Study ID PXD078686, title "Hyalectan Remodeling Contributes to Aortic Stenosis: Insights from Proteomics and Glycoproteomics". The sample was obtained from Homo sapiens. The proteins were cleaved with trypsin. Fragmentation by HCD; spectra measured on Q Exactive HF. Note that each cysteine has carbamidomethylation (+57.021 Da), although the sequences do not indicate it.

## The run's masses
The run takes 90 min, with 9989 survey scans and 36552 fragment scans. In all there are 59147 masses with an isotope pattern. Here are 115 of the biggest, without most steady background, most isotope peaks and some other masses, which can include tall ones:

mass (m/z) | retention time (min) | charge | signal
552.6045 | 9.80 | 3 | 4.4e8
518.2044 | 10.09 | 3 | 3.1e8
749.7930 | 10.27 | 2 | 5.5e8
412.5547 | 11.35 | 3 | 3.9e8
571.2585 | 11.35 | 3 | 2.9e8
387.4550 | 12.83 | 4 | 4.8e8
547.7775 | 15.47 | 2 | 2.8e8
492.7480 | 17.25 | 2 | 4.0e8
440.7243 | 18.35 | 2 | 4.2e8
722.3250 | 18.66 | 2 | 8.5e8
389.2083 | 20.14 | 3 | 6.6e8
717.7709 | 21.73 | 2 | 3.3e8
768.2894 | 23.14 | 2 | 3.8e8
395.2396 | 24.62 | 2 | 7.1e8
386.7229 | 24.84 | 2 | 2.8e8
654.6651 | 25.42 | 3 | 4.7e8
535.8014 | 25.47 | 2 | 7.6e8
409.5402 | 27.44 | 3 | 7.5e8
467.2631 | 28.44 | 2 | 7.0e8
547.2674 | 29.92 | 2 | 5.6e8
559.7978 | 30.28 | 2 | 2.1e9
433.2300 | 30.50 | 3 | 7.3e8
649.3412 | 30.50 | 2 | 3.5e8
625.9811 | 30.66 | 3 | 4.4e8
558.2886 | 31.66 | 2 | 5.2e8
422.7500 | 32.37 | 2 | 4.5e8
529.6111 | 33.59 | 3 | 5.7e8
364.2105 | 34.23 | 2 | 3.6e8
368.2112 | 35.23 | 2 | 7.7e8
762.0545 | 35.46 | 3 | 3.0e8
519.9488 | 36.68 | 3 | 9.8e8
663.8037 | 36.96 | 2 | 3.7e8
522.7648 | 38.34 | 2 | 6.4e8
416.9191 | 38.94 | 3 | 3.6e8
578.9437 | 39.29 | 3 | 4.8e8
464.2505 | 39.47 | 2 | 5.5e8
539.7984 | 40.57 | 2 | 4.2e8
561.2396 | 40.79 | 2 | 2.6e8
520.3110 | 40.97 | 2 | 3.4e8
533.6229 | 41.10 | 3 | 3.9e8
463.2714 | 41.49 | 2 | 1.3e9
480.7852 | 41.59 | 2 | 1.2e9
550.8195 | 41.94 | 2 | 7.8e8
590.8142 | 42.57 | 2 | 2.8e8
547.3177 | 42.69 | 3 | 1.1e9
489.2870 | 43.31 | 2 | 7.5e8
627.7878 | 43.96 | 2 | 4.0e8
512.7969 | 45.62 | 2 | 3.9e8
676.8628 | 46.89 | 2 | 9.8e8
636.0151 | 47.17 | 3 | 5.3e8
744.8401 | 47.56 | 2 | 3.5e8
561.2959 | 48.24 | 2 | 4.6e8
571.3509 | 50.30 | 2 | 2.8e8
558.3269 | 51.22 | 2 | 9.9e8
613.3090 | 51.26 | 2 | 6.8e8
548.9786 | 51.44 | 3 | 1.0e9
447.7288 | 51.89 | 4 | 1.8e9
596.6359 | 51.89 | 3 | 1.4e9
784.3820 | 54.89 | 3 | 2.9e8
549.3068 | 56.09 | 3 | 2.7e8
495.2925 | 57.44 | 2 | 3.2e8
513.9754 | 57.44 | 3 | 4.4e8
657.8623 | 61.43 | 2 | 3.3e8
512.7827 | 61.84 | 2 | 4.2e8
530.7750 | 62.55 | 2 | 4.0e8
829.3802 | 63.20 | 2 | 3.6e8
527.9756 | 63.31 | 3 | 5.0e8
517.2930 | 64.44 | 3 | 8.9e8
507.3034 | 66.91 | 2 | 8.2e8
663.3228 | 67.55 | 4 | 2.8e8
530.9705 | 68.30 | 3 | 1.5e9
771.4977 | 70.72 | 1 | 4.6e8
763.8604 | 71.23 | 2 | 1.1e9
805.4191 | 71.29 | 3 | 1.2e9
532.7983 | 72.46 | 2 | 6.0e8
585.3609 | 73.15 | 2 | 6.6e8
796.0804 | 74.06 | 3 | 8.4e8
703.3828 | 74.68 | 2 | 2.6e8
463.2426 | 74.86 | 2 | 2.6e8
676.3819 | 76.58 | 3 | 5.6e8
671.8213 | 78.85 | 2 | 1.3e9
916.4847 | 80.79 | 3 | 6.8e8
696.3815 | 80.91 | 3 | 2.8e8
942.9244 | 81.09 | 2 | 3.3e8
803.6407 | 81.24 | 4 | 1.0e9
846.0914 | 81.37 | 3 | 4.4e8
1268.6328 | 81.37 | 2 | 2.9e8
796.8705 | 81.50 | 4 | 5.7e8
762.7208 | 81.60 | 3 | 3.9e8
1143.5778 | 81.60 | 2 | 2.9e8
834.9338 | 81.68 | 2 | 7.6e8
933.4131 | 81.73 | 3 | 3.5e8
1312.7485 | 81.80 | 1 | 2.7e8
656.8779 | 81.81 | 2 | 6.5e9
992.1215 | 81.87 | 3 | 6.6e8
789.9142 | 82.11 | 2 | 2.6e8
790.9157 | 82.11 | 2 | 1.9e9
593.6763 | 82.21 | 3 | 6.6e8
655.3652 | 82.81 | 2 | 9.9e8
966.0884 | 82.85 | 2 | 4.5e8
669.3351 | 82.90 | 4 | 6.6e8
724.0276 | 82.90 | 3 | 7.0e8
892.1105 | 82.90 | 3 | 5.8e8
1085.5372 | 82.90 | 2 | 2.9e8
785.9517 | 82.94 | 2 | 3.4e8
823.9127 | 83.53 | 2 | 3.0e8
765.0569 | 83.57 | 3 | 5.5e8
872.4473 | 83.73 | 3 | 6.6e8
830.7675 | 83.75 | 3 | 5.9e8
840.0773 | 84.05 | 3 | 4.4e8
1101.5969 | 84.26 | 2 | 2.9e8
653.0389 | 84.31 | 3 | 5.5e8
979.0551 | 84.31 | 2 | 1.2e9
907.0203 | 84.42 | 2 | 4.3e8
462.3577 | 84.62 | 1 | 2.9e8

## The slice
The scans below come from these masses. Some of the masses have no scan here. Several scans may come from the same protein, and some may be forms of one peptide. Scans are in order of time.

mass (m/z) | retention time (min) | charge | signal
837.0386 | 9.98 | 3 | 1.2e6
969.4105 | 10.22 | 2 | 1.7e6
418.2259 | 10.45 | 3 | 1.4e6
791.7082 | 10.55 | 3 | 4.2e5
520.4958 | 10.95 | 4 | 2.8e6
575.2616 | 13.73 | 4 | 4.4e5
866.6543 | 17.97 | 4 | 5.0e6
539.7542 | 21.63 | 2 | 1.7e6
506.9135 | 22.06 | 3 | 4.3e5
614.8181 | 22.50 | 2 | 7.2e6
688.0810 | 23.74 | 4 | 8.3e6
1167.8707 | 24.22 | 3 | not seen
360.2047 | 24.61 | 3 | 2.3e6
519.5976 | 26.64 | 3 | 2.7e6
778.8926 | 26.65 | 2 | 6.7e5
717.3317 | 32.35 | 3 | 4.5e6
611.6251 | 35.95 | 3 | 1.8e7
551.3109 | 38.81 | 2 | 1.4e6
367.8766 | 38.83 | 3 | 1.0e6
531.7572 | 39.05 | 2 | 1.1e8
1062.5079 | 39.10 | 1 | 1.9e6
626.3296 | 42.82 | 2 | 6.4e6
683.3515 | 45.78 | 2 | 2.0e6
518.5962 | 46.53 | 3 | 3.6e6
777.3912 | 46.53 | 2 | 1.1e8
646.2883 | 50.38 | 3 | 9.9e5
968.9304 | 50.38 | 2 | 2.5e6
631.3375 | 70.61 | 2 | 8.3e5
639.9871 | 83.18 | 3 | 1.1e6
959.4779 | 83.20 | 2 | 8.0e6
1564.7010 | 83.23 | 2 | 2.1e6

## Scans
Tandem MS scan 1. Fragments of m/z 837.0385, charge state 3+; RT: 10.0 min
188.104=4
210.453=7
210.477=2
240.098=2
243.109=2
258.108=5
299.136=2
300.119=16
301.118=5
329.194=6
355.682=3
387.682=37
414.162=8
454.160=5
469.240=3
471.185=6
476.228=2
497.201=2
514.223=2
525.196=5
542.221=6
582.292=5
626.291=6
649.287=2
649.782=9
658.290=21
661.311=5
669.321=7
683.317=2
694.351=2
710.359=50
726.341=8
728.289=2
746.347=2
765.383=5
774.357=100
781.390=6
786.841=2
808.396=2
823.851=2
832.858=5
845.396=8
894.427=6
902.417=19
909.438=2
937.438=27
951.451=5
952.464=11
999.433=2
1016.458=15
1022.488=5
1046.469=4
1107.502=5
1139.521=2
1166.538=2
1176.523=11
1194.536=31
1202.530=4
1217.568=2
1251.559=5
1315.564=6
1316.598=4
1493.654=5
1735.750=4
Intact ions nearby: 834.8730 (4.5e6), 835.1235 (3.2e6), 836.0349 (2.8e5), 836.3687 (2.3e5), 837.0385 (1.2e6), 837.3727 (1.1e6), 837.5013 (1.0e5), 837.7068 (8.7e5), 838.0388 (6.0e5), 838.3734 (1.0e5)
Match: GDAGPAGPKGEP[Oxidation]GSP[Oxidation]GENGAP[Oxidation]GQM[Oxidation]GPR
Confidence: 0.70
Fragment annotation:
774.357 → y7
710.359 → y7-CH4SO
387.682 → y7++
1194.536 → b14
937.438 → b11
658.290 → y13++
902.417 → y9
300.119 → int(GEP[Oxidation])
1016.458 → y10
1176.523 → b14-H2O
952.464 → y10-CH4SO
649.782 → y13-NH3++
845.396 → y8
414.162 → int(P[Oxidation]GEN)
542.221 → int(P[Oxidation]GENGA)
626.291 → y13-CH4SO++
329.194 → y3
471.185 → int(P[Oxidation]GENG)
1315.564 → y13
781.390 → y8-CH4SO
661.311 → y6
258.108 → int(P[Oxidation]GS)
301.118 → b4
832.858 → b19++
1493.654 → b17
1107.502 → b13
582.292 → int(PKGEP[Oxidation]G)
1202.530 → y12
1735.750 → b20
355.682 → y7-CH4SO++
909.438 → a11
786.841 → y16++
476.228 → y4
808.396 → b10
649.287 → y13-H2O++
299.136 → int(P[Oxidation]GQ)
240.098 → int(P[Oxidation]GS-H2O)
243.109 → int(NGA)
1166.538 → a14
999.433 → y10-NH3
823.851 → b19-H2O++

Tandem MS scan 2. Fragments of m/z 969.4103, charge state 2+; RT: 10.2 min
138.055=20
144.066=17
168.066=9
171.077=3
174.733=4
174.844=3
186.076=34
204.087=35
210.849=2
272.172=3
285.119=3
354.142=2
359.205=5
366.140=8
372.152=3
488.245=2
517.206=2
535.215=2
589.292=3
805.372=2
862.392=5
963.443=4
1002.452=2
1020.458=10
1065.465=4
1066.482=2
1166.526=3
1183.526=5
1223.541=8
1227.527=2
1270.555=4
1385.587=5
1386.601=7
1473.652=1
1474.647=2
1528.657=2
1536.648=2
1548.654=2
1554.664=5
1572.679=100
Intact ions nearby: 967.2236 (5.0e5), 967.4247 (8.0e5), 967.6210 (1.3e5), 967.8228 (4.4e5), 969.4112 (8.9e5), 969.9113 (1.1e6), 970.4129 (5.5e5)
Match: GGSTSYGTGSETESPR, carrying O-linked sugar of composition HexNAc1Hex1 (+365.132 Da) at an undetermined site
Confidence: 0.90
Fragment annotation:
1572.679 → Y0
204.087 → ox HexNAc
186.076 → ox HexNAc-H2O
138.055 → ox HexNAc fragment
144.066 → ox HexNAc fragment
1020.458 → y10
168.066 → ox HexNAc-2H2O
366.140 → ox HexHexNAc
1183.526 → y11
862.392 → y8
359.205 → y3
1270.555 → y12
963.443 → y9
589.292 → y5
272.172 → y2
372.152 → b5-H2O
285.119 → b4-H2O
488.245 → y4
1002.452 → y10-H2O
805.372 → y7
535.215 → b6-H2O

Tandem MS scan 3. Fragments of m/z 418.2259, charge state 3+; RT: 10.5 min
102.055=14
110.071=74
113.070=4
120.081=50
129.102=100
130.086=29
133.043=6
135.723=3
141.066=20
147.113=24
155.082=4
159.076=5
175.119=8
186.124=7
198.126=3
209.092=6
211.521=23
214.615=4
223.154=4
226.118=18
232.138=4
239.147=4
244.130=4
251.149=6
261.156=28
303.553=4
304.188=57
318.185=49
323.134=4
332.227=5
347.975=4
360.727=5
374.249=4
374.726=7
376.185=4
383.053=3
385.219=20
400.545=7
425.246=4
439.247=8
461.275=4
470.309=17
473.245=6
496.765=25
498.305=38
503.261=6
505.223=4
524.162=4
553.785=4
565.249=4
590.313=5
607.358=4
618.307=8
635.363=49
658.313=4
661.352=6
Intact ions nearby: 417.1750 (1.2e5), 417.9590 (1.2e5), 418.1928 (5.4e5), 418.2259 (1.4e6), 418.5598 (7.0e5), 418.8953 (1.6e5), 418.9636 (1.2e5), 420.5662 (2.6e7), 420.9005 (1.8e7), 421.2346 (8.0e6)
Match: unassigned

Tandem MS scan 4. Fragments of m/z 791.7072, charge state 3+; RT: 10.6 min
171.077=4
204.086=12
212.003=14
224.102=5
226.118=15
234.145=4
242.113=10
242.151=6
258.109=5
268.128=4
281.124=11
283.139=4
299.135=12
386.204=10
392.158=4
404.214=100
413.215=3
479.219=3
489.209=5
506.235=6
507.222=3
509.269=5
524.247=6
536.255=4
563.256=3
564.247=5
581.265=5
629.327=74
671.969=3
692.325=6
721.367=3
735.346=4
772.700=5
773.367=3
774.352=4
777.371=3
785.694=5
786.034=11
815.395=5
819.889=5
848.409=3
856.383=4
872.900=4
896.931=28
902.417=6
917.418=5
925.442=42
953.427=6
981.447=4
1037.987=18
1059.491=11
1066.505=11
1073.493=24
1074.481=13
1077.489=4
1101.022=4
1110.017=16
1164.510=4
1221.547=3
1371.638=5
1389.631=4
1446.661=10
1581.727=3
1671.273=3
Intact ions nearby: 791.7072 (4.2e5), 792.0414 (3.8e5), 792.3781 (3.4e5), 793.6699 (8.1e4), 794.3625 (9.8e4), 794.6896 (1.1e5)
Match: GPSGPQGPGGPP[Oxidation]GP[Oxidation]KGNSGEPGAP[Oxidation]GSK
Confidence: 0.65
Other possibilities: GPSGPQGPGGP[Oxidation]P[Oxidation]GPKGNSGEPGAP[Oxidation]GSK - 0.05
Fragment annotation, taking the likeliest candidate:
404.214 → y4
629.327 → y7
925.442 → y21++
896.931 → y20++
1073.493 → y12
1037.987 → y23++
1110.017 → y25++
226.118 → int(PQ)
299.135 → b4
786.034 → p-NH3+++
1066.505 → y24++
281.124 → b4-H2O
1059.491 → b13
386.204 → y4-H2O
242.113 → b3
506.235 → b6-H2O
902.417 → y10
242.151 → int(P[Oxidation]K)
524.247 → b6
258.109 → int(P[Oxidation]GS)
224.102 → b3-H2O
819.889 → y18++
564.247 → b7-NH3
1371.638 → y15
509.269 → int(PP[Oxidation]GP[Oxidation]K)
815.395 → y9
581.265 → b7
785.694 → p-H2O+++
772.700 → y26+++
234.145 → y2
735.346 → b9
774.352 → b10-H2O
171.077 → int(P[Oxidation]G)
1101.022 → y25-H2O++
283.139 → int(GPQ)
268.128 → int(GPP[Oxidation])
872.900 → b20++
848.409 → y19++
563.256 → b7-H2O
413.215 → int(P[Oxidation]KGN)
507.222 → b6-NH3
1581.727 → y17

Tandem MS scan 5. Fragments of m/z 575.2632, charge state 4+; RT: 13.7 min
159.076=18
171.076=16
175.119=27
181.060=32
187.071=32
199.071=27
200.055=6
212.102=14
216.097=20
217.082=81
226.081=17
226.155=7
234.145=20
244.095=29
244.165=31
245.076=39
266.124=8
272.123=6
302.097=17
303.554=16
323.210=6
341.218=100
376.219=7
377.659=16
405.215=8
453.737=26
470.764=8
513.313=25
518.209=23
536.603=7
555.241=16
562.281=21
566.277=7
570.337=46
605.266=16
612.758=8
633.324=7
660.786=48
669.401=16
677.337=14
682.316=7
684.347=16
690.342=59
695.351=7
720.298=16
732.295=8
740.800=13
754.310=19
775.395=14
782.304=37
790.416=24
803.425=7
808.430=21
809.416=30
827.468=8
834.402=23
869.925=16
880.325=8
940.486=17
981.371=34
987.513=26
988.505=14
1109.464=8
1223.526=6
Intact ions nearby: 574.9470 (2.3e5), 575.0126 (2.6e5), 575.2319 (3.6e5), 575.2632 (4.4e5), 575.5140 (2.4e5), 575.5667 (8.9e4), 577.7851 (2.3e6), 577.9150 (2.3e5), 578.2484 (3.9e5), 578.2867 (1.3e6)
Match: DEGEGAAGAGDHKDPSLGAGEAASK as its M+1 isotope
Confidence: 0.99
Fragment annotation:
217.082 → a2
690.342 → y8
245.076 → b2
244.095 → int(GEG)
987.513 → y11
834.402 → y18++
562.281 → y6
234.145 → y2
226.081 → int(GEG-H2O)
302.097 → b3
869.925 → y19++
684.347 → y14++
633.324 → y7
376.219 → y4
803.425 → y9
272.123 → int(EAA)

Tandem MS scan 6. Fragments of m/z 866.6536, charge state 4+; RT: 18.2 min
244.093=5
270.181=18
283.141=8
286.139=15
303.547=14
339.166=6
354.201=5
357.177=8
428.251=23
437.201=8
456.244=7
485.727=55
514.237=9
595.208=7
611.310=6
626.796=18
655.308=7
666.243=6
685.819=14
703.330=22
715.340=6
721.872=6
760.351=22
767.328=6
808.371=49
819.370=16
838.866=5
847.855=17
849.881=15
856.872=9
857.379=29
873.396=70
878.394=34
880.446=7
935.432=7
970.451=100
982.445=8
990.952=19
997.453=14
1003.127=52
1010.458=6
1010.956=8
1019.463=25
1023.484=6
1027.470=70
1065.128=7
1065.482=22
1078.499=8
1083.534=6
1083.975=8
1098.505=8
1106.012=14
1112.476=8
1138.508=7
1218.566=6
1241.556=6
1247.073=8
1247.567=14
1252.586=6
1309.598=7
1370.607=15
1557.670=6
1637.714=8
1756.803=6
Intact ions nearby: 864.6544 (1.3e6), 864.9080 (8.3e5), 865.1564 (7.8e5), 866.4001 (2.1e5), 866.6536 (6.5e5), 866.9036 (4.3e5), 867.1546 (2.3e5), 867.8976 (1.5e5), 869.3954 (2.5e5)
Match: GNSGEP[Oxidation]GAP[Oxidation]GSKGDTGAKGEP[Oxidation]GPVGVQGPP[Oxidation]GP[Oxidation]AGEEGK
Confidence: 0.30
Fragment annotation:
970.451 → y10
1027.470 → y11
873.396 → y9
485.727 → y10++
760.351 → y8
703.330 → y7
1247.567 → b28++
514.237 → y11++
437.201 → y9++
982.445 → b33+++
283.141 → int(QGP)
1138.508 → y12-NH3
1557.670 → b35-NH3++
1252.586 → y27-NH3++
1023.484 → y22-NH3++
1010.458 → y11-NH3

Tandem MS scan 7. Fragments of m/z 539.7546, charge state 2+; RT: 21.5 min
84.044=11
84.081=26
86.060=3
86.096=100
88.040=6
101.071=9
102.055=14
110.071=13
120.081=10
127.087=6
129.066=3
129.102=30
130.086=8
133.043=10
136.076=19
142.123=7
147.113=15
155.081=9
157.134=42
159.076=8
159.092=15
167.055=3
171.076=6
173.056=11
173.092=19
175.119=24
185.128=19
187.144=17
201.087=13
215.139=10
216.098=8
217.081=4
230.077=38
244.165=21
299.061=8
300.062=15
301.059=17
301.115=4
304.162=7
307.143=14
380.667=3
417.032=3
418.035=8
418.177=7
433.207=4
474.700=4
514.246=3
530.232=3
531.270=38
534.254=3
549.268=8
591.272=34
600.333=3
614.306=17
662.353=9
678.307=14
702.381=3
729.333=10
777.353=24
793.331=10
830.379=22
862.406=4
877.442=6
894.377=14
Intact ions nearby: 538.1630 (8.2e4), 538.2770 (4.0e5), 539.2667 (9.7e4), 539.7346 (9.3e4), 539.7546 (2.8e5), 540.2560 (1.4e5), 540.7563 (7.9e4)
Match: ALTDM[Oxidation]PQMR
Confidence: 0.99
Fragment annotation:
86.096 → immonium L/I
157.134 → a2
531.270 → y4
175.119 → y1
830.379 → y7-CH4SO
185.128 → b2
614.306 → y5-CH4SO
678.307 → y5
894.377 → y7
84.044 → immonium Q-NH3
793.331 → y6
729.333 → y6-CH4SO
101.071 → immonium Q
88.040 → immonium D
530.232 → b5-H2O
514.246 → y4-NH3

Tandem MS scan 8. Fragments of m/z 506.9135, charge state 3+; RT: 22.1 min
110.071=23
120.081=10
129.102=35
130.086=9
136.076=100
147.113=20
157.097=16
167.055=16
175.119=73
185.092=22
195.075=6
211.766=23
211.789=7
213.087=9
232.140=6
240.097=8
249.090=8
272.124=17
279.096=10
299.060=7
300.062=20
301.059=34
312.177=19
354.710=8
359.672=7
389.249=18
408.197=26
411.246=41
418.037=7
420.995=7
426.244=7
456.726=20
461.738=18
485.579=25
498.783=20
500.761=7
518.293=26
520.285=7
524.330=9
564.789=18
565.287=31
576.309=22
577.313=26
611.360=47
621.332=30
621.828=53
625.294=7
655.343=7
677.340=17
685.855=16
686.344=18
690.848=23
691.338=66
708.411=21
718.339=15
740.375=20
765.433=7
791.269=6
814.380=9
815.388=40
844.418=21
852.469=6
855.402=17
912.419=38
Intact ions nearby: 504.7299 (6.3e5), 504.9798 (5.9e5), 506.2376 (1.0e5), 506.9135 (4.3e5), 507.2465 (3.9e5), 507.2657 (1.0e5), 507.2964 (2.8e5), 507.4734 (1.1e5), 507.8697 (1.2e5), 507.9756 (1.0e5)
Match: M[Oxidation]ELERPGGN[Deamidated]EITR
Confidence: 0.90
Fragment annotation:
175.119 → y1
621.828 → y11++
565.287 → y10++
518.293 → y4
485.579 → p-CH4SO+++
844.418 → y8
686.344 → y12++
389.249 → y3
677.340 → y12-H2O++
213.087 → b2-CH4SO
249.090 → a2
500.761 → y9++

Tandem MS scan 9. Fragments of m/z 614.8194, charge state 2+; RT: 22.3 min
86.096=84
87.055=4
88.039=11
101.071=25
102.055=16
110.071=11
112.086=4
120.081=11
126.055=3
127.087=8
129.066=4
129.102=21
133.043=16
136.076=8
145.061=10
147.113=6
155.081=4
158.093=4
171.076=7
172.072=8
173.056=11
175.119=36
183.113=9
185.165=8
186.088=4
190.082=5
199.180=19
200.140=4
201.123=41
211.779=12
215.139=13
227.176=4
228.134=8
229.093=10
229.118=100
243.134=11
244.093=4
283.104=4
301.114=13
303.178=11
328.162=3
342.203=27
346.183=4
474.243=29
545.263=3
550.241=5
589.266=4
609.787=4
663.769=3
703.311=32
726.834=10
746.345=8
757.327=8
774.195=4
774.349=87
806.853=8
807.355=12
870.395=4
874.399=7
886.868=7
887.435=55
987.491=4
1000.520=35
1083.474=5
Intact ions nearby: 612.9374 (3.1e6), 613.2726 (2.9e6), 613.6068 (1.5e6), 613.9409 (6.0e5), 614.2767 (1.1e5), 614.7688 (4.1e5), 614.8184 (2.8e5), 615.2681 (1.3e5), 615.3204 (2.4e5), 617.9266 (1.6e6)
Match: VEIIANDQGNR
Confidence: 0.70
Other possibilities: VEILANDQGNR - 0.25
Fragment annotation, taking the likeliest candidate:
229.118 → b2
774.349 → y7
86.096 → immonium L/I
887.435 → y8
201.123 → a2
175.119 → y1
1000.520 → y9
703.311 → y6
474.243 → y4
342.203 → b3
101.071 → immonium Q
199.180 → int(II-CO)
102.055 → immonium E
301.114 → int(AND)
215.139 → int(EI-CO)
243.134 → int(EI)
88.039 → immonium D
757.327 → y7-NH3
172.072 → int(GN)
346.183 → y3
158.093 → y1-NH3
244.093 → int(DQ)
186.088 → int(AN)
589.266 → y5
227.176 → int(II)
87.055 → immonium N
112.086 → immonium R-NH3

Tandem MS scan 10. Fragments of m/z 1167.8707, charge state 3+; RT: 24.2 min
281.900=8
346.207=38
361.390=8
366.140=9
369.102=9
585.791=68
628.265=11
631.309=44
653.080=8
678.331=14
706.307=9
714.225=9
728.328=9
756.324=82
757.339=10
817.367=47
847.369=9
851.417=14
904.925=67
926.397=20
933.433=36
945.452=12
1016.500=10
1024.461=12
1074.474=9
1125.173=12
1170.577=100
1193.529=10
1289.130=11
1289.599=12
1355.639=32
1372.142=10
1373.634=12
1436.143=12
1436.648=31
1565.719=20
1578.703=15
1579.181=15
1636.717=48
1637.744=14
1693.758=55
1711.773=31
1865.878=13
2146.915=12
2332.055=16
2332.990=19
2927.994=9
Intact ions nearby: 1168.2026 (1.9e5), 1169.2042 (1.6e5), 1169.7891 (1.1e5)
Match: GAP[Oxidation]GDRGEP[Oxidation]GPP[Oxidation]GPAGFAGPP[Oxidation]GADGQPGAKGEP[Oxidation]GDAGAK
Confidence: 0.35
Fragment annotation:
1170.577 → y13
756.324 → b8
585.791 → y13++
904.925 → y20++
1693.758 → b19
1636.717 → b18
817.367 → y9
631.309 → y7
346.207 → y4
933.433 → y21++
1355.639 → y15
1711.773 → y19
1436.648 → b32++ 13C
926.397 → b10
1565.719 → b17
2332.055 → b26
1578.703 → b35++
678.331 → y15++
1865.878 → y21
2146.915 → b24
1436.143 → b32++
1373.634 → y31++
1125.173 → y37+++
945.452 → y10
628.265 → int(P[Oxidation]GDRGE)
1193.529 → b13
1016.500 → y11
847.369 → b19++
728.328 → a8

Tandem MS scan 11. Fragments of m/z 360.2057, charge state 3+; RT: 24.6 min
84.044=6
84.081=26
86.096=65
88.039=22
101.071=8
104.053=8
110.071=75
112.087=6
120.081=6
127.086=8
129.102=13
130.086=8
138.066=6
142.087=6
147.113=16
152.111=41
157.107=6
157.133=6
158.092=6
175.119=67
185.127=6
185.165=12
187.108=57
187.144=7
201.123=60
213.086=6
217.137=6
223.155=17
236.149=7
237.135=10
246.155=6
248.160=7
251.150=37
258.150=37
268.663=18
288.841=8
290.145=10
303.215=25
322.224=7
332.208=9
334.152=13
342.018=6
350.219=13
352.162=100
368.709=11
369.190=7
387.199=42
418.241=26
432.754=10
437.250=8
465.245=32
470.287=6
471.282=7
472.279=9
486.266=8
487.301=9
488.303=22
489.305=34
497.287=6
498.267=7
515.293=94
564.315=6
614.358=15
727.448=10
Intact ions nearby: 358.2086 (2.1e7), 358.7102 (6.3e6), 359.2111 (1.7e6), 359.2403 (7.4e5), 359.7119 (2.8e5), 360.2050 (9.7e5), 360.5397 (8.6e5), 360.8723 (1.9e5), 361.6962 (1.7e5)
Match: DVHLVPDRK
Confidence: 0.99
Fragment annotation:
352.162 → b3
515.293 → y4
110.071 → immonium H
86.096 → immonium L/I
187.108 → a2
152.111 → y2++
258.150 → y4++
251.150 → int(HL)
465.245 → b4
84.081 → immonium K-NH3
418.241 → y3
303.215 → y2
88.039 → a1
223.155 → int(HL-CO)
147.113 → y1
614.358 → y5
350.219 → int(VHL)
129.102 → y1-H2O
334.152 → b3-H2O
727.448 → y6
432.754 → y7++
237.135 → int(VH)
288.841 → y7+++
437.250 → a4
130.086 → y1-NH3
369.190 → int(PDR)
498.267 → y4-NH3
112.087 → immonium R-NH3
564.315 → b5
213.086 → int(PD)
497.287 → y4-H2O

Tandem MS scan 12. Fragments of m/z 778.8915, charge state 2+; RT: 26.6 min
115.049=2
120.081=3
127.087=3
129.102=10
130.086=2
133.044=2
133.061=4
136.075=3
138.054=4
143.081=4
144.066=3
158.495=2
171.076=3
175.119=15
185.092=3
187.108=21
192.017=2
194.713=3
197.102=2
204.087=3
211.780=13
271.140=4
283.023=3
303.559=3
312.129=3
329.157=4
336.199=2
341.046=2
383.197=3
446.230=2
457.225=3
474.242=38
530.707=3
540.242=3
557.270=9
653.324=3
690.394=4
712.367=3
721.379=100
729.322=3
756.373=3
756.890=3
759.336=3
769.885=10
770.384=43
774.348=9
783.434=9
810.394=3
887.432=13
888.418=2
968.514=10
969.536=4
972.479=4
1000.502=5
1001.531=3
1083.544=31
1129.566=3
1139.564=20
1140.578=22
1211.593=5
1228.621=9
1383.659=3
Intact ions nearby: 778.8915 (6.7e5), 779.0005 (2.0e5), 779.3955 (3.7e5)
Match: N[Deamidated]GRVEIIANDQGNR
Confidence: 0.90
Fragment annotation:
721.379 → y13++
770.384 → p-NH3++
474.242 → y4
1083.544 → b10
175.119 → y1
887.432 → y8
968.514 → b9
769.885 → p-H2O++
783.434 → b7
557.270 → b5
1228.621 → y11
774.348 → y7
1211.593 → b11
329.157 → b3
312.129 → b3-NH3
540.242 → b5-NH3
653.324 → b6-NH3
1129.566 → y10
712.367 → y13-H2O++

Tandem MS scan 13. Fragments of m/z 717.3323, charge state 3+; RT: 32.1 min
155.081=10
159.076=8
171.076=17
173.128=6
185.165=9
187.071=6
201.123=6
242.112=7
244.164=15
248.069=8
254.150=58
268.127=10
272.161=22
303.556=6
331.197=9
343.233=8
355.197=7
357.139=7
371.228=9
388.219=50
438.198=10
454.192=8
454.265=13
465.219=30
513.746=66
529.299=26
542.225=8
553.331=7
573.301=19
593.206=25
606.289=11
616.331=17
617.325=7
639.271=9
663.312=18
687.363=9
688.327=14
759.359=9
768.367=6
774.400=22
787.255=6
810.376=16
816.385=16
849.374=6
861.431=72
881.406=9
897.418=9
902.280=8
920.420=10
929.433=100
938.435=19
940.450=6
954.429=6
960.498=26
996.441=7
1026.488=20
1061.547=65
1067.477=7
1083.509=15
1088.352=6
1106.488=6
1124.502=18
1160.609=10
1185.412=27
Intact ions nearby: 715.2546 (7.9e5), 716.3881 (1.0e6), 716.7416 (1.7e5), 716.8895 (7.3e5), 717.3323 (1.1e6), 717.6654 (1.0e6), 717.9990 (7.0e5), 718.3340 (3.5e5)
Match: GEP[Oxidation]GPP[Oxidation]GPAGFAGPP[Oxidation]GADGQP[Oxidation]GAK
Confidence: 0.70
Fragment annotation:
929.433 → y10
513.746 → y11++
388.219 → y4
465.219 → y10++
1026.488 → y11
573.301 → y6
1124.502 → b13
816.385 → y9
1083.509 → y12
688.327 → y7
438.198 → int(P[Oxidation]GPP[Oxidation]G)
268.127 → int(P[Oxidation]GP)
759.359 → y8
897.418 → y20++
159.076 → a2
454.192 → b5
242.112 → int(P[Oxidation]GA)
996.441 → b11
357.139 → b4
1067.477 → b12
201.123 → y2-NH3
849.374 → b10
187.071 → b2
1106.488 → b13-H2O

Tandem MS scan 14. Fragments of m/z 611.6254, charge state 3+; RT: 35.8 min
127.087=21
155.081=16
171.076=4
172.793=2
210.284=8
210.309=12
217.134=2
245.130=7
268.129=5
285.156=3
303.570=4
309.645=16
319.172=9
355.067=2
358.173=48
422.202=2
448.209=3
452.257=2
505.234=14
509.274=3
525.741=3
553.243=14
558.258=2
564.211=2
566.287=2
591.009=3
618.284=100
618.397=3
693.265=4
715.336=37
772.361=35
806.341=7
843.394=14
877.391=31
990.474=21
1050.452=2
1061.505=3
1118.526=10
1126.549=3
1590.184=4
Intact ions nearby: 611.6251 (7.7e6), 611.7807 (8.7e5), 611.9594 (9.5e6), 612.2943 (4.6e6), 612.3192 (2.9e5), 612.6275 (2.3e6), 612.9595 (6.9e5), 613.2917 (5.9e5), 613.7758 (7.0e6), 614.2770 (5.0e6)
Match: GPP[Oxidation]GPMGPP[Oxidation]GLAGPP[Oxidation]GESGR
Confidence: 0.70
Fragment annotation:
618.284 → y6
358.173 → y7++
715.336 → y7
772.361 → y8
877.391 → b10
127.087 → a2
990.474 → b11
155.081 → b2
309.645 → y6++
843.394 → y9
505.234 → y5
553.243 → b6
1118.526 → b13
319.172 → y3
268.129 → b3
171.076 → int(P[Oxidation]G)
1126.549 → y12
1061.505 → b12
448.209 → y4
509.274 → int(PP[Oxidation]GLAG)
422.202 → b5

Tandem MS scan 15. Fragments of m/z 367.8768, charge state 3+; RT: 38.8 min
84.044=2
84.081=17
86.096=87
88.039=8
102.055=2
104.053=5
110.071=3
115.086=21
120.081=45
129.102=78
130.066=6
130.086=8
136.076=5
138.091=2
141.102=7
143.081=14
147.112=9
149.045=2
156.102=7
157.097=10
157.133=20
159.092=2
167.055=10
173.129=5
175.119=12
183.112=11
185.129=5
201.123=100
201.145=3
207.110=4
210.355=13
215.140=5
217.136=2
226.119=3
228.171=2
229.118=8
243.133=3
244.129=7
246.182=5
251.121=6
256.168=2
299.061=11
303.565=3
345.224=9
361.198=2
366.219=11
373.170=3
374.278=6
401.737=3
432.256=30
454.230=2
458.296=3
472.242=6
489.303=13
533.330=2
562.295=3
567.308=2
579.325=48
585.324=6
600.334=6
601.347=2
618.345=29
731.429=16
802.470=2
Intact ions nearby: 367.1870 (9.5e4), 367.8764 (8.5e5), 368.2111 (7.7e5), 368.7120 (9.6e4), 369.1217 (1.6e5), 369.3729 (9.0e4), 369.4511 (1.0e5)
Match: DLAALEDKVK
Confidence: 0.99
Fragment annotation:
201.123 → a2
86.096 → immonium L/I
129.102 → y1-H2O
618.345 → y5
84.081 → immonium K-NH3
731.429 → y6
489.303 → y4
366.219 → y6++
147.112 → y1
130.086 → y1-NH3
88.039 → a1
229.118 → b2
600.334 → y5-H2O
374.278 → y3
472.242 → int(EDKV)
246.182 → y2
373.170 → int(EDK)
401.737 → y7++
802.470 → y7
228.171 → y2-H2O
256.168 → int(LAA)
102.055 → immonium E
84.044 → immonium E-H2O

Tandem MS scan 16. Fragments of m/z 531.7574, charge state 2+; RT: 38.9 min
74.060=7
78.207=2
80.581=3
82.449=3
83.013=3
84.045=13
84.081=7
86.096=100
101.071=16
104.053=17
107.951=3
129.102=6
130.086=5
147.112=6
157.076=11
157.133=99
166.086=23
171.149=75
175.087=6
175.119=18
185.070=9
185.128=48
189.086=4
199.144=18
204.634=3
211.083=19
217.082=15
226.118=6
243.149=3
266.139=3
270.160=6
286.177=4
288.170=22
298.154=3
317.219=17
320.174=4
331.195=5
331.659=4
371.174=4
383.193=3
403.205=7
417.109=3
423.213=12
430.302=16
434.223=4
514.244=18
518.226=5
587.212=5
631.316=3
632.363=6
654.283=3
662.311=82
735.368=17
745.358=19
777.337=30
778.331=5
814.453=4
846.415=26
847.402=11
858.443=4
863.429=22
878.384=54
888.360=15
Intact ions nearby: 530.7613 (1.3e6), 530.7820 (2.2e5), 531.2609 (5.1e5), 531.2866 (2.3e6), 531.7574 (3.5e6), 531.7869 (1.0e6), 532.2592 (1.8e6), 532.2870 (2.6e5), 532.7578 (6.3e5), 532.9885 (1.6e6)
Against scan 7, this peptide measures about 15.99 Da lighter. Shared peaks include that scan's b2 and y1. Shifted by that mass: scan 7's y5 to 662.311, y6 to 777.337, y7 to 878.384.
Match: ALTDMPQMR
Confidence: 0.99
Fragment annotation:
86.096 → immonium L/I
157.133 → a2
662.311 → y5
878.384 → y7
185.128 → b2
777.337 → y6
514.244 → y4-NH3
175.119 → y1
104.053 → immonium M
101.071 → immonium Q
217.082 → int(TD)
84.045 → immonium Q-NH3
74.060 → immonium T
226.118 → int(PQ)
286.177 → b3
189.086 → int(TD-CO)
331.659 → y5++
383.193 → b4-H2O
266.139 → y4++

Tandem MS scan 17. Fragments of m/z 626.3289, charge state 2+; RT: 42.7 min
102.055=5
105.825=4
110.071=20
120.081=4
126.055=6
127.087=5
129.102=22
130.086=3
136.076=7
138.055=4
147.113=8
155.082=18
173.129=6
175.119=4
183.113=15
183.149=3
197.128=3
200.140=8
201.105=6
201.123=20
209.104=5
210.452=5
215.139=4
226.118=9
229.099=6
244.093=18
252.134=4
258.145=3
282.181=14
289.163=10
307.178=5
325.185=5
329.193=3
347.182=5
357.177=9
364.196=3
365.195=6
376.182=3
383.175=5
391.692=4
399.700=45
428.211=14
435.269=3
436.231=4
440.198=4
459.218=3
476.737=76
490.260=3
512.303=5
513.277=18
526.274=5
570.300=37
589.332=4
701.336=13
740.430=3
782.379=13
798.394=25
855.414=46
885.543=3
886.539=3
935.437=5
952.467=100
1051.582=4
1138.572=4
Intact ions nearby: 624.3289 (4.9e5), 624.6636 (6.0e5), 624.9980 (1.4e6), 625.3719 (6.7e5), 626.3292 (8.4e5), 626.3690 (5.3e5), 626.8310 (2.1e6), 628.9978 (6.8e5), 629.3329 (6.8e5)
Match: ISVPGPMGPSGPR
Confidence: 0.99
Fragment annotation:
952.467 → y10
476.737 → y10++
855.414 → y9
399.700 → y8++
570.300 → y6
798.394 → y8
201.123 → b2
155.082 → int(PG)
513.277 → y5
183.113 → b2-H2O
428.211 → y9++
282.181 → b3-H2O
701.336 → y7
173.129 → a2
229.099 → int(PM)
201.105 → int(PM-CO)
127.087 → int(PG-CO)
383.175 → int(PGPM)
526.274 → y11++
935.437 → y10-NH3
252.134 → int(PGP)
175.119 → y1
1138.572 → y12
440.198 → int(PGPMG)
197.128 → int(VP)
329.193 → y3

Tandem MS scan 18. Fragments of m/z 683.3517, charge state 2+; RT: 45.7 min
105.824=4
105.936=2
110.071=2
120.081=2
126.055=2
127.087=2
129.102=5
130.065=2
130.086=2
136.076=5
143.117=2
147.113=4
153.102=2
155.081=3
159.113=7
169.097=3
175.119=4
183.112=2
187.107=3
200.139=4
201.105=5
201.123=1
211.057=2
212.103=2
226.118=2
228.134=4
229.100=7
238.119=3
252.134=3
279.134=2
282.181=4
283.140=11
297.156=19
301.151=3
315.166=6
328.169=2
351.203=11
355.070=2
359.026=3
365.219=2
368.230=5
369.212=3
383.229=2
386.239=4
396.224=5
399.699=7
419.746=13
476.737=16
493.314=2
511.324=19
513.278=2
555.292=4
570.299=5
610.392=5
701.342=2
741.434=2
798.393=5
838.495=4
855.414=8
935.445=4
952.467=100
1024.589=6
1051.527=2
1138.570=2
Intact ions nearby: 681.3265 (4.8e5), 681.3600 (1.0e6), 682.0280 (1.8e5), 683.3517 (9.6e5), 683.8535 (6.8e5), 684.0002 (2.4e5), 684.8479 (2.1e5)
Against scan 17, the neutral mass is about 114.05 Da heavier. Shared peaks include that scan's y6, y7, y8, y8++, y9, y10, y10++ and y12. Shifted by that mass: scan 17's b2 to 315.166 (b4 here).
Match: GGISVPGPMGPSGPR
Confidence: 0.99
Fragment annotation:
952.467 → y10
297.156 → b4-H2O
476.737 → y10++
351.203 → int(VPGP)
855.414 → y9
159.113 → int(SV-CO)
399.699 → y8++
229.100 → int(PM)
315.166 → b4
570.299 → y6
396.224 → b5-H2O
798.393 → y8
201.105 → int(PM-CO)
228.134 → b3
175.119 → y1
200.139 → a3
935.445 → y10-NH3
155.081 → int(PG)
252.134 → int(PGP)
187.107 → int(SV)
169.097 → int(SV-H2O)
1051.527 → y11
1138.570 → y12
513.278 → y5
183.112 → int(IS-H2O)
701.342 → y7
127.087 → int(PG-CO)
201.123 → int(IS)

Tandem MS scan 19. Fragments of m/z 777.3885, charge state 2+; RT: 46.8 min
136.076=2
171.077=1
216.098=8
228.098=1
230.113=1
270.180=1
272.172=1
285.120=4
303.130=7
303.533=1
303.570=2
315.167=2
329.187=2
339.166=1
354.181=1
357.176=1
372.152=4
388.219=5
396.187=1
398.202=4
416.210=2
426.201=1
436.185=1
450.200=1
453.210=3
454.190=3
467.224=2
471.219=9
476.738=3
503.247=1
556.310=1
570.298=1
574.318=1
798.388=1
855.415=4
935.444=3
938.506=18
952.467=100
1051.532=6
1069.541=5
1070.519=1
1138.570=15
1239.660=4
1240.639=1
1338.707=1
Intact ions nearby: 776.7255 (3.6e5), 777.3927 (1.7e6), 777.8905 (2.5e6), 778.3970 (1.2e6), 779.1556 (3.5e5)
Relative to scan 18, this peptide measures about 188.07 Da heavier. Shared peaks include that scan's y6, y8, y9, y10, y10++ and y11. Shifted by that mass: that scan's b3 to 416.210 (b5 here), b4 to 503.247 (b6 here).
Match: STGGISVPGPMGPSGPR
Confidence: 0.99
Fragment annotation:
952.467 → y10
1138.570 → b13
216.098 → int(TGG)
303.130 → b4
1051.532 → y11
388.219 → a5
285.120 → b4-H2O
855.415 → y9
398.202 → b5-H2O
935.444 → y10-NH3
476.738 → y10++
416.210 → b5
315.167 → int(GGIS)
798.388 → y8
570.298 → y6
503.247 → b6
272.172 → y2
339.166 → int(PSGP)
228.098 → b3-H2O
171.077 → b2-H2O

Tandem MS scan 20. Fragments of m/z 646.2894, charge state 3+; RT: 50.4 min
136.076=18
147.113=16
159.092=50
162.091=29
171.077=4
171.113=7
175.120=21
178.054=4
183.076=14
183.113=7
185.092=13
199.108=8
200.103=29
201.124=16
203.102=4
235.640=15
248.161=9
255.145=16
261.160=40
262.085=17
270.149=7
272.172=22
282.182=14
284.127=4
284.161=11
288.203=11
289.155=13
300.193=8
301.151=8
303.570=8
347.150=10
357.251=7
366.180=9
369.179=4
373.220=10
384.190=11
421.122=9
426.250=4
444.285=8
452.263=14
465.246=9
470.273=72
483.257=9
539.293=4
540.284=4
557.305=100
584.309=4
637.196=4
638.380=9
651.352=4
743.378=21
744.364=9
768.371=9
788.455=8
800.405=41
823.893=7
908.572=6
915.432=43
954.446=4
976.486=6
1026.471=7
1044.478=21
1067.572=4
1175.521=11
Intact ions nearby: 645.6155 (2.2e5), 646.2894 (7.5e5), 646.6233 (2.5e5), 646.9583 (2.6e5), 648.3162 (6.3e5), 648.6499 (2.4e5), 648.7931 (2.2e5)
Match: AQTTVTCMEN[Deamidated]GWSPTPR
Confidence: 0.99
Fragment annotation:
557.305 → y5
470.273 → y4
159.092 → immonium W
915.432 → y8
800.405 → y7
200.103 → b2
272.172 → y2
175.120 → y1
1044.478 → y9
743.378 → y6
262.085 → int(TC)
201.124 → int(TV)
255.145 → y2-NH3
235.640 → y4++
452.263 → y4-H2O
183.076 → b2-NH3
185.092 → int(SP)
1175.521 → y10
384.190 → b4-H2O
373.220 → y3
483.257 → b5-H2O
421.122 → int(CME)
199.108 → int(PT)
301.151 → b3
183.113 → int(TV-H2O)
270.149 → y5-H2O++
1026.471 → y9-H2O
171.113 → int(PT-CO)
539.293 → y5-H2O
540.284 → y5-NH3
584.309 → b6-H2O
284.127 → b3-NH3
203.102 → int(TT)

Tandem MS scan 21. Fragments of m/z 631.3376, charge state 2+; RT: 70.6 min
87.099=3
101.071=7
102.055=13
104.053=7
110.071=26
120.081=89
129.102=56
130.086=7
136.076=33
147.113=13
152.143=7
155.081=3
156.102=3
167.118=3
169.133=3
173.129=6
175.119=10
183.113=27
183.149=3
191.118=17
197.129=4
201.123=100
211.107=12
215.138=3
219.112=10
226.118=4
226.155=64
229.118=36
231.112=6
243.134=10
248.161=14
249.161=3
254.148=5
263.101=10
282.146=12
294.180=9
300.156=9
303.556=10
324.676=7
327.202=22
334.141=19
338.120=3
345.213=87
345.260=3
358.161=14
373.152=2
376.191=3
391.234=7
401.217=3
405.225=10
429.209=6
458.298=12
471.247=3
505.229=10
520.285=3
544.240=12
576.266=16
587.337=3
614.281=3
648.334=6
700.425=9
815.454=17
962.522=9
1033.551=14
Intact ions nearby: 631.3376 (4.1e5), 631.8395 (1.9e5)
Match: EVAFDLEIPKT
Confidence: 0.99
Fragment annotation:
201.123 → a2
120.081 → immonium F
345.213 → y3
226.155 → int(PK)
229.118 → b2
327.202 → y3-H2O
334.141 → int(AFD)
815.454 → y7
191.118 → int(AF-CO)
358.161 → int(DLE)
248.161 → y2
1033.551 → y9
102.055 → a1
282.146 → b3-H2O
458.298 → y4
211.107 → b2-H2O
544.240 → b5-H2O
263.101 → int(FD)
505.229 → int(FDLE)
243.134 → int(LE)
219.112 → int(AF)
700.425 → y6
300.156 → b3
962.522 → y8
429.209 → b4-H2O
587.337 → y5
471.247 → int(DLEI)
215.138 → int(LE-CO)

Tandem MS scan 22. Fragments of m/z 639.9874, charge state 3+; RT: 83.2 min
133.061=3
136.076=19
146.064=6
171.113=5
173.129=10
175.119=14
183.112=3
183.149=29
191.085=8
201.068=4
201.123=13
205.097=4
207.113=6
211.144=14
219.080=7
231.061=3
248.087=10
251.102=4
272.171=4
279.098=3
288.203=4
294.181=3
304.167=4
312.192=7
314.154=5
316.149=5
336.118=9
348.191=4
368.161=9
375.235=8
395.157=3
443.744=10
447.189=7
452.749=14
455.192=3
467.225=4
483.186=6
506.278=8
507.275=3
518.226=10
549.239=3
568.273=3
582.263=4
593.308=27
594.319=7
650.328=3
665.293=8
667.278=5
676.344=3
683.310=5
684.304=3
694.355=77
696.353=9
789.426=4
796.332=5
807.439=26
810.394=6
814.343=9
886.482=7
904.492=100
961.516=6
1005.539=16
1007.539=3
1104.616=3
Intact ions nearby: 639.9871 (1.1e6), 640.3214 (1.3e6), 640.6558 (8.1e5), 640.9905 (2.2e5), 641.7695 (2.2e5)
Match: MSLDYGFVTPLTSMSIR
Confidence: 0.99
Fragment annotation:
904.492 → y8
694.355 → y6
183.149 → int(PL-CO)
593.308 → y5
807.439 → y7
136.076 → immonium Y
1005.539 → y9
452.749 → y8++
175.119 → y1
211.144 → int(PL)
201.123 → int(SL)
443.744 → y8-H2O++
173.129 → int(SL-CO)
814.343 → b7
336.118 → int(DYG)
368.161 → int(YGF)
191.085 → a2
506.278 → y4
375.235 → y3
219.080 → b2
886.482 → y8-H2O
447.189 → b4
312.192 → int(TPL)
483.186 → int(DYGF)
316.149 → int(SLD)
314.154 → b3-H2O
796.332 → b7-H2O
667.278 → b6
789.426 → y7-H2O
205.097 → int(GF)
348.191 → int(FVT)
251.102 → int(DY-CO)
288.203 → y2
304.167 → a3
201.068 → b2-H2O
279.098 → int(DY)
676.344 → y6-H2O
294.181 → int(TPL-H2O)
183.112 → int(SL-H2O)
1104.616 → y10

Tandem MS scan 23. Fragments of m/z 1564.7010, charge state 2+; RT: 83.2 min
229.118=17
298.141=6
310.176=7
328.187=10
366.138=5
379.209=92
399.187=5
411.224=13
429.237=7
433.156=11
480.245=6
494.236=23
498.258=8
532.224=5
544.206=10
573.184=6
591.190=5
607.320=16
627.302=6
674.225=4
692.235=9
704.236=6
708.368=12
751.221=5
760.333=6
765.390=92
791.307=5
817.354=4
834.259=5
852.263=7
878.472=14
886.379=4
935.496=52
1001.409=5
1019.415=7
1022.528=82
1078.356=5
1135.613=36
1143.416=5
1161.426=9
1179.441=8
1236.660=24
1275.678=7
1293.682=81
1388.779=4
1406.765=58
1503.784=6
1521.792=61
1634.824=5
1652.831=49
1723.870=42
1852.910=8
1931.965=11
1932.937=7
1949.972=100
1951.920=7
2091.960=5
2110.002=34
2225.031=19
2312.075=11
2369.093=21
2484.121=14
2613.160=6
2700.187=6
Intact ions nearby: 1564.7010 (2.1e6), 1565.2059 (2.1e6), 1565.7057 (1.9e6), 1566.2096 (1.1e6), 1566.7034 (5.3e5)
Match: EVVTSEDGSDCPEAMDLGTLSGIGTLDGFR
Confidence: 0.99
Fragment annotation:
1949.972 → y19
765.390 → y7
379.209 → y3
1022.528 → y10
1293.682 → y13
1521.792 → y15
1406.765 → y14
935.496 → y9
1652.831 → y16
1723.870 → y17
1135.613 → y11
2110.002 → y20
1236.660 → y12
494.236 → y4
2369.093 → y23
2225.031 → y21
229.118 → b2
607.320 → y5
2484.121 → y24
878.472 → y8
411.224 → b4-H2O
708.368 → y6
2312.075 → y22
433.156 → int(TSED)
1931.965 → y19-H2O
544.206 → int(PEAMD)
328.187 → b3
1161.426 → b11-H2O
1179.441 → b11
498.258 → b5-H2O
1852.910 → y18
1932.937 → y19-NH3
310.176 → b3-H2O
1019.415 → b10
1275.678 → y13-H2O
429.237 → b4
2700.187 → y26
760.333 → b7
627.302 → b6-H2O
1503.784 → y15-H2O
298.141 → int(PEA)
2613.160 → y25
1634.824 → y16-H2O
1001.409 → b10-H2O
886.379 → b9-H2O
817.354 → b8

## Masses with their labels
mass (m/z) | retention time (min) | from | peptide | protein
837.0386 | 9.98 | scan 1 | GDAGPAGPKGEP[Oxidation]GSP[Oxidation]GENGAP[Oxidation]GQM[Oxidation]GPR (uncertain) | COL1A1, if the peptide is right
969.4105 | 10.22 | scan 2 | GGSTSYGTGSETESPR with O-linked sugar of composition HexNAc1Hex1 (+365.132 Da) (unlocalised) | FGA
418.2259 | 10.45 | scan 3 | unassigned | -
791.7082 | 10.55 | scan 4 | GPSGPQGPGGPP[Oxidation]GP[Oxidation]KGNSGEPGAP[Oxidation]GSK (uncertain) | COL1A1, if the peptide is right
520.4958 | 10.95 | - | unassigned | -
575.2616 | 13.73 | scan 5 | DEGEGAAGAGDHKDPSLGAGEAASK as its M+1 isotope | AKAP12
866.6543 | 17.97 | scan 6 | GNSGEP[Oxidation]GAP[Oxidation]GSKGDTGAKGEP[Oxidation]GPVGVQGPP[Oxidation]GP[Oxidation]AGEEGK (only a guess) | COL1A1, if the peptide is right
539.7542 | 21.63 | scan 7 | ALTDM[Oxidation]PQMR | FGA
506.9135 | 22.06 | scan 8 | M[Oxidation]ELERPGGN[Deamidated]EITR | FGA
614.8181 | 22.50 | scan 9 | VEIIANDQGNR (I or L uncertain) | HSPA5 (or a close relative)
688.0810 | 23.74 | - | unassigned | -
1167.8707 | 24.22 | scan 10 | GAP[Oxidation]GDRGEP[Oxidation]GPP[Oxidation]GPAGFAGPP[Oxidation]GADGQPGAKGEP[Oxidation]GDAGAK (only a guess) | COL1A1, if the peptide is right
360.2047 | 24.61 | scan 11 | DVHLVPDRK | CFH
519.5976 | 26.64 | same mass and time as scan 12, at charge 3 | N[Deamidated]GRVEIIANDQGNR | HSPA5
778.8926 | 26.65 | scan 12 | N[Deamidated]GRVEIIANDQGNR | HSPA5
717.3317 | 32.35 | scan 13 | GEP[Oxidation]GPP[Oxidation]GPAGFAGPP[Oxidation]GADGQP[Oxidation]GAK (uncertain) | COL1A1, if the peptide is right
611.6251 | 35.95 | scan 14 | GPP[Oxidation]GPMGPP[Oxidation]GLAGPP[Oxidation]GESGR (uncertain) | COL1A1, if the peptide is right
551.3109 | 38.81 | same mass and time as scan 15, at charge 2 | DLAALEDKVK | SPTAN1
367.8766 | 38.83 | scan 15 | DLAALEDKVK | SPTAN1
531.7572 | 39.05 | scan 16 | ALTDMPQMR | FGA
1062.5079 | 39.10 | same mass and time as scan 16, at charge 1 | ALTDMPQMR | FGA
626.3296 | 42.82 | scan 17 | ISVPGPMGPSGPR | COL1A1
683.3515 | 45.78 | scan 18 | GGISVPGPMGPSGPR | COL1A1
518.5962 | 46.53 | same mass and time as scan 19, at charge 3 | STGGISVPGPMGPSGPR | COL1A1
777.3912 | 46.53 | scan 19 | STGGISVPGPMGPSGPR | COL1A1
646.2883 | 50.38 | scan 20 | AQTTVTCMEN[Deamidated]GWSPTPR | CFH
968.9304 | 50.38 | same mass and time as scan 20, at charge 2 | AQTTVTCMEN[Deamidated]GWSPTPR | CFH
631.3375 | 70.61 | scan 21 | EVAFDLEIPKT | ITIH1
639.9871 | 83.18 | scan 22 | MSLDYGFVTPLTSMSIR | ITIH1
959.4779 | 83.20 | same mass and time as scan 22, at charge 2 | MSLDYGFVTPLTSMSIR | ITIH1
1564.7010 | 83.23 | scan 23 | EVVTSEDGSDCPEAMDLGTLSGIGTLDGFR | FGA

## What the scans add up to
- Scans 2, 7, 8, 16 and 23: 4 peptides of Fibrinogen alpha chain (FGA, P02671). These scans cover residues 250-287 and 481-510 of its 866 residues.
- Scans 9 and 12: 2 peptides of Endoplasmic reticulum chaperone BiP (HSPA5, P11021). These scans cover residues 47-60 of its 654 residues. 1 of the peptides could also come from a close relative.
- Scans 11 and 20: 2 peptides of Complement factor H (CFH, P08603). These scans cover residues 425-441 and 575-583 of its 1231 residues.
- Scans 17, 18 and 19: 3 peptides of Collagen alpha-1(I) chain (COL1A1, P02452). These scans cover residues 171-187 of its 1464 residues. Scans 1, 4, 6, 10, 13 and 14 may belong here too.
- Scans 21 and 22: 2 peptides of Inter-alpha-trypsin inhibitor heavy chain H1 (ITIH1, P19827). These scans cover residues 84-94 and 596-612 of its 911 residues.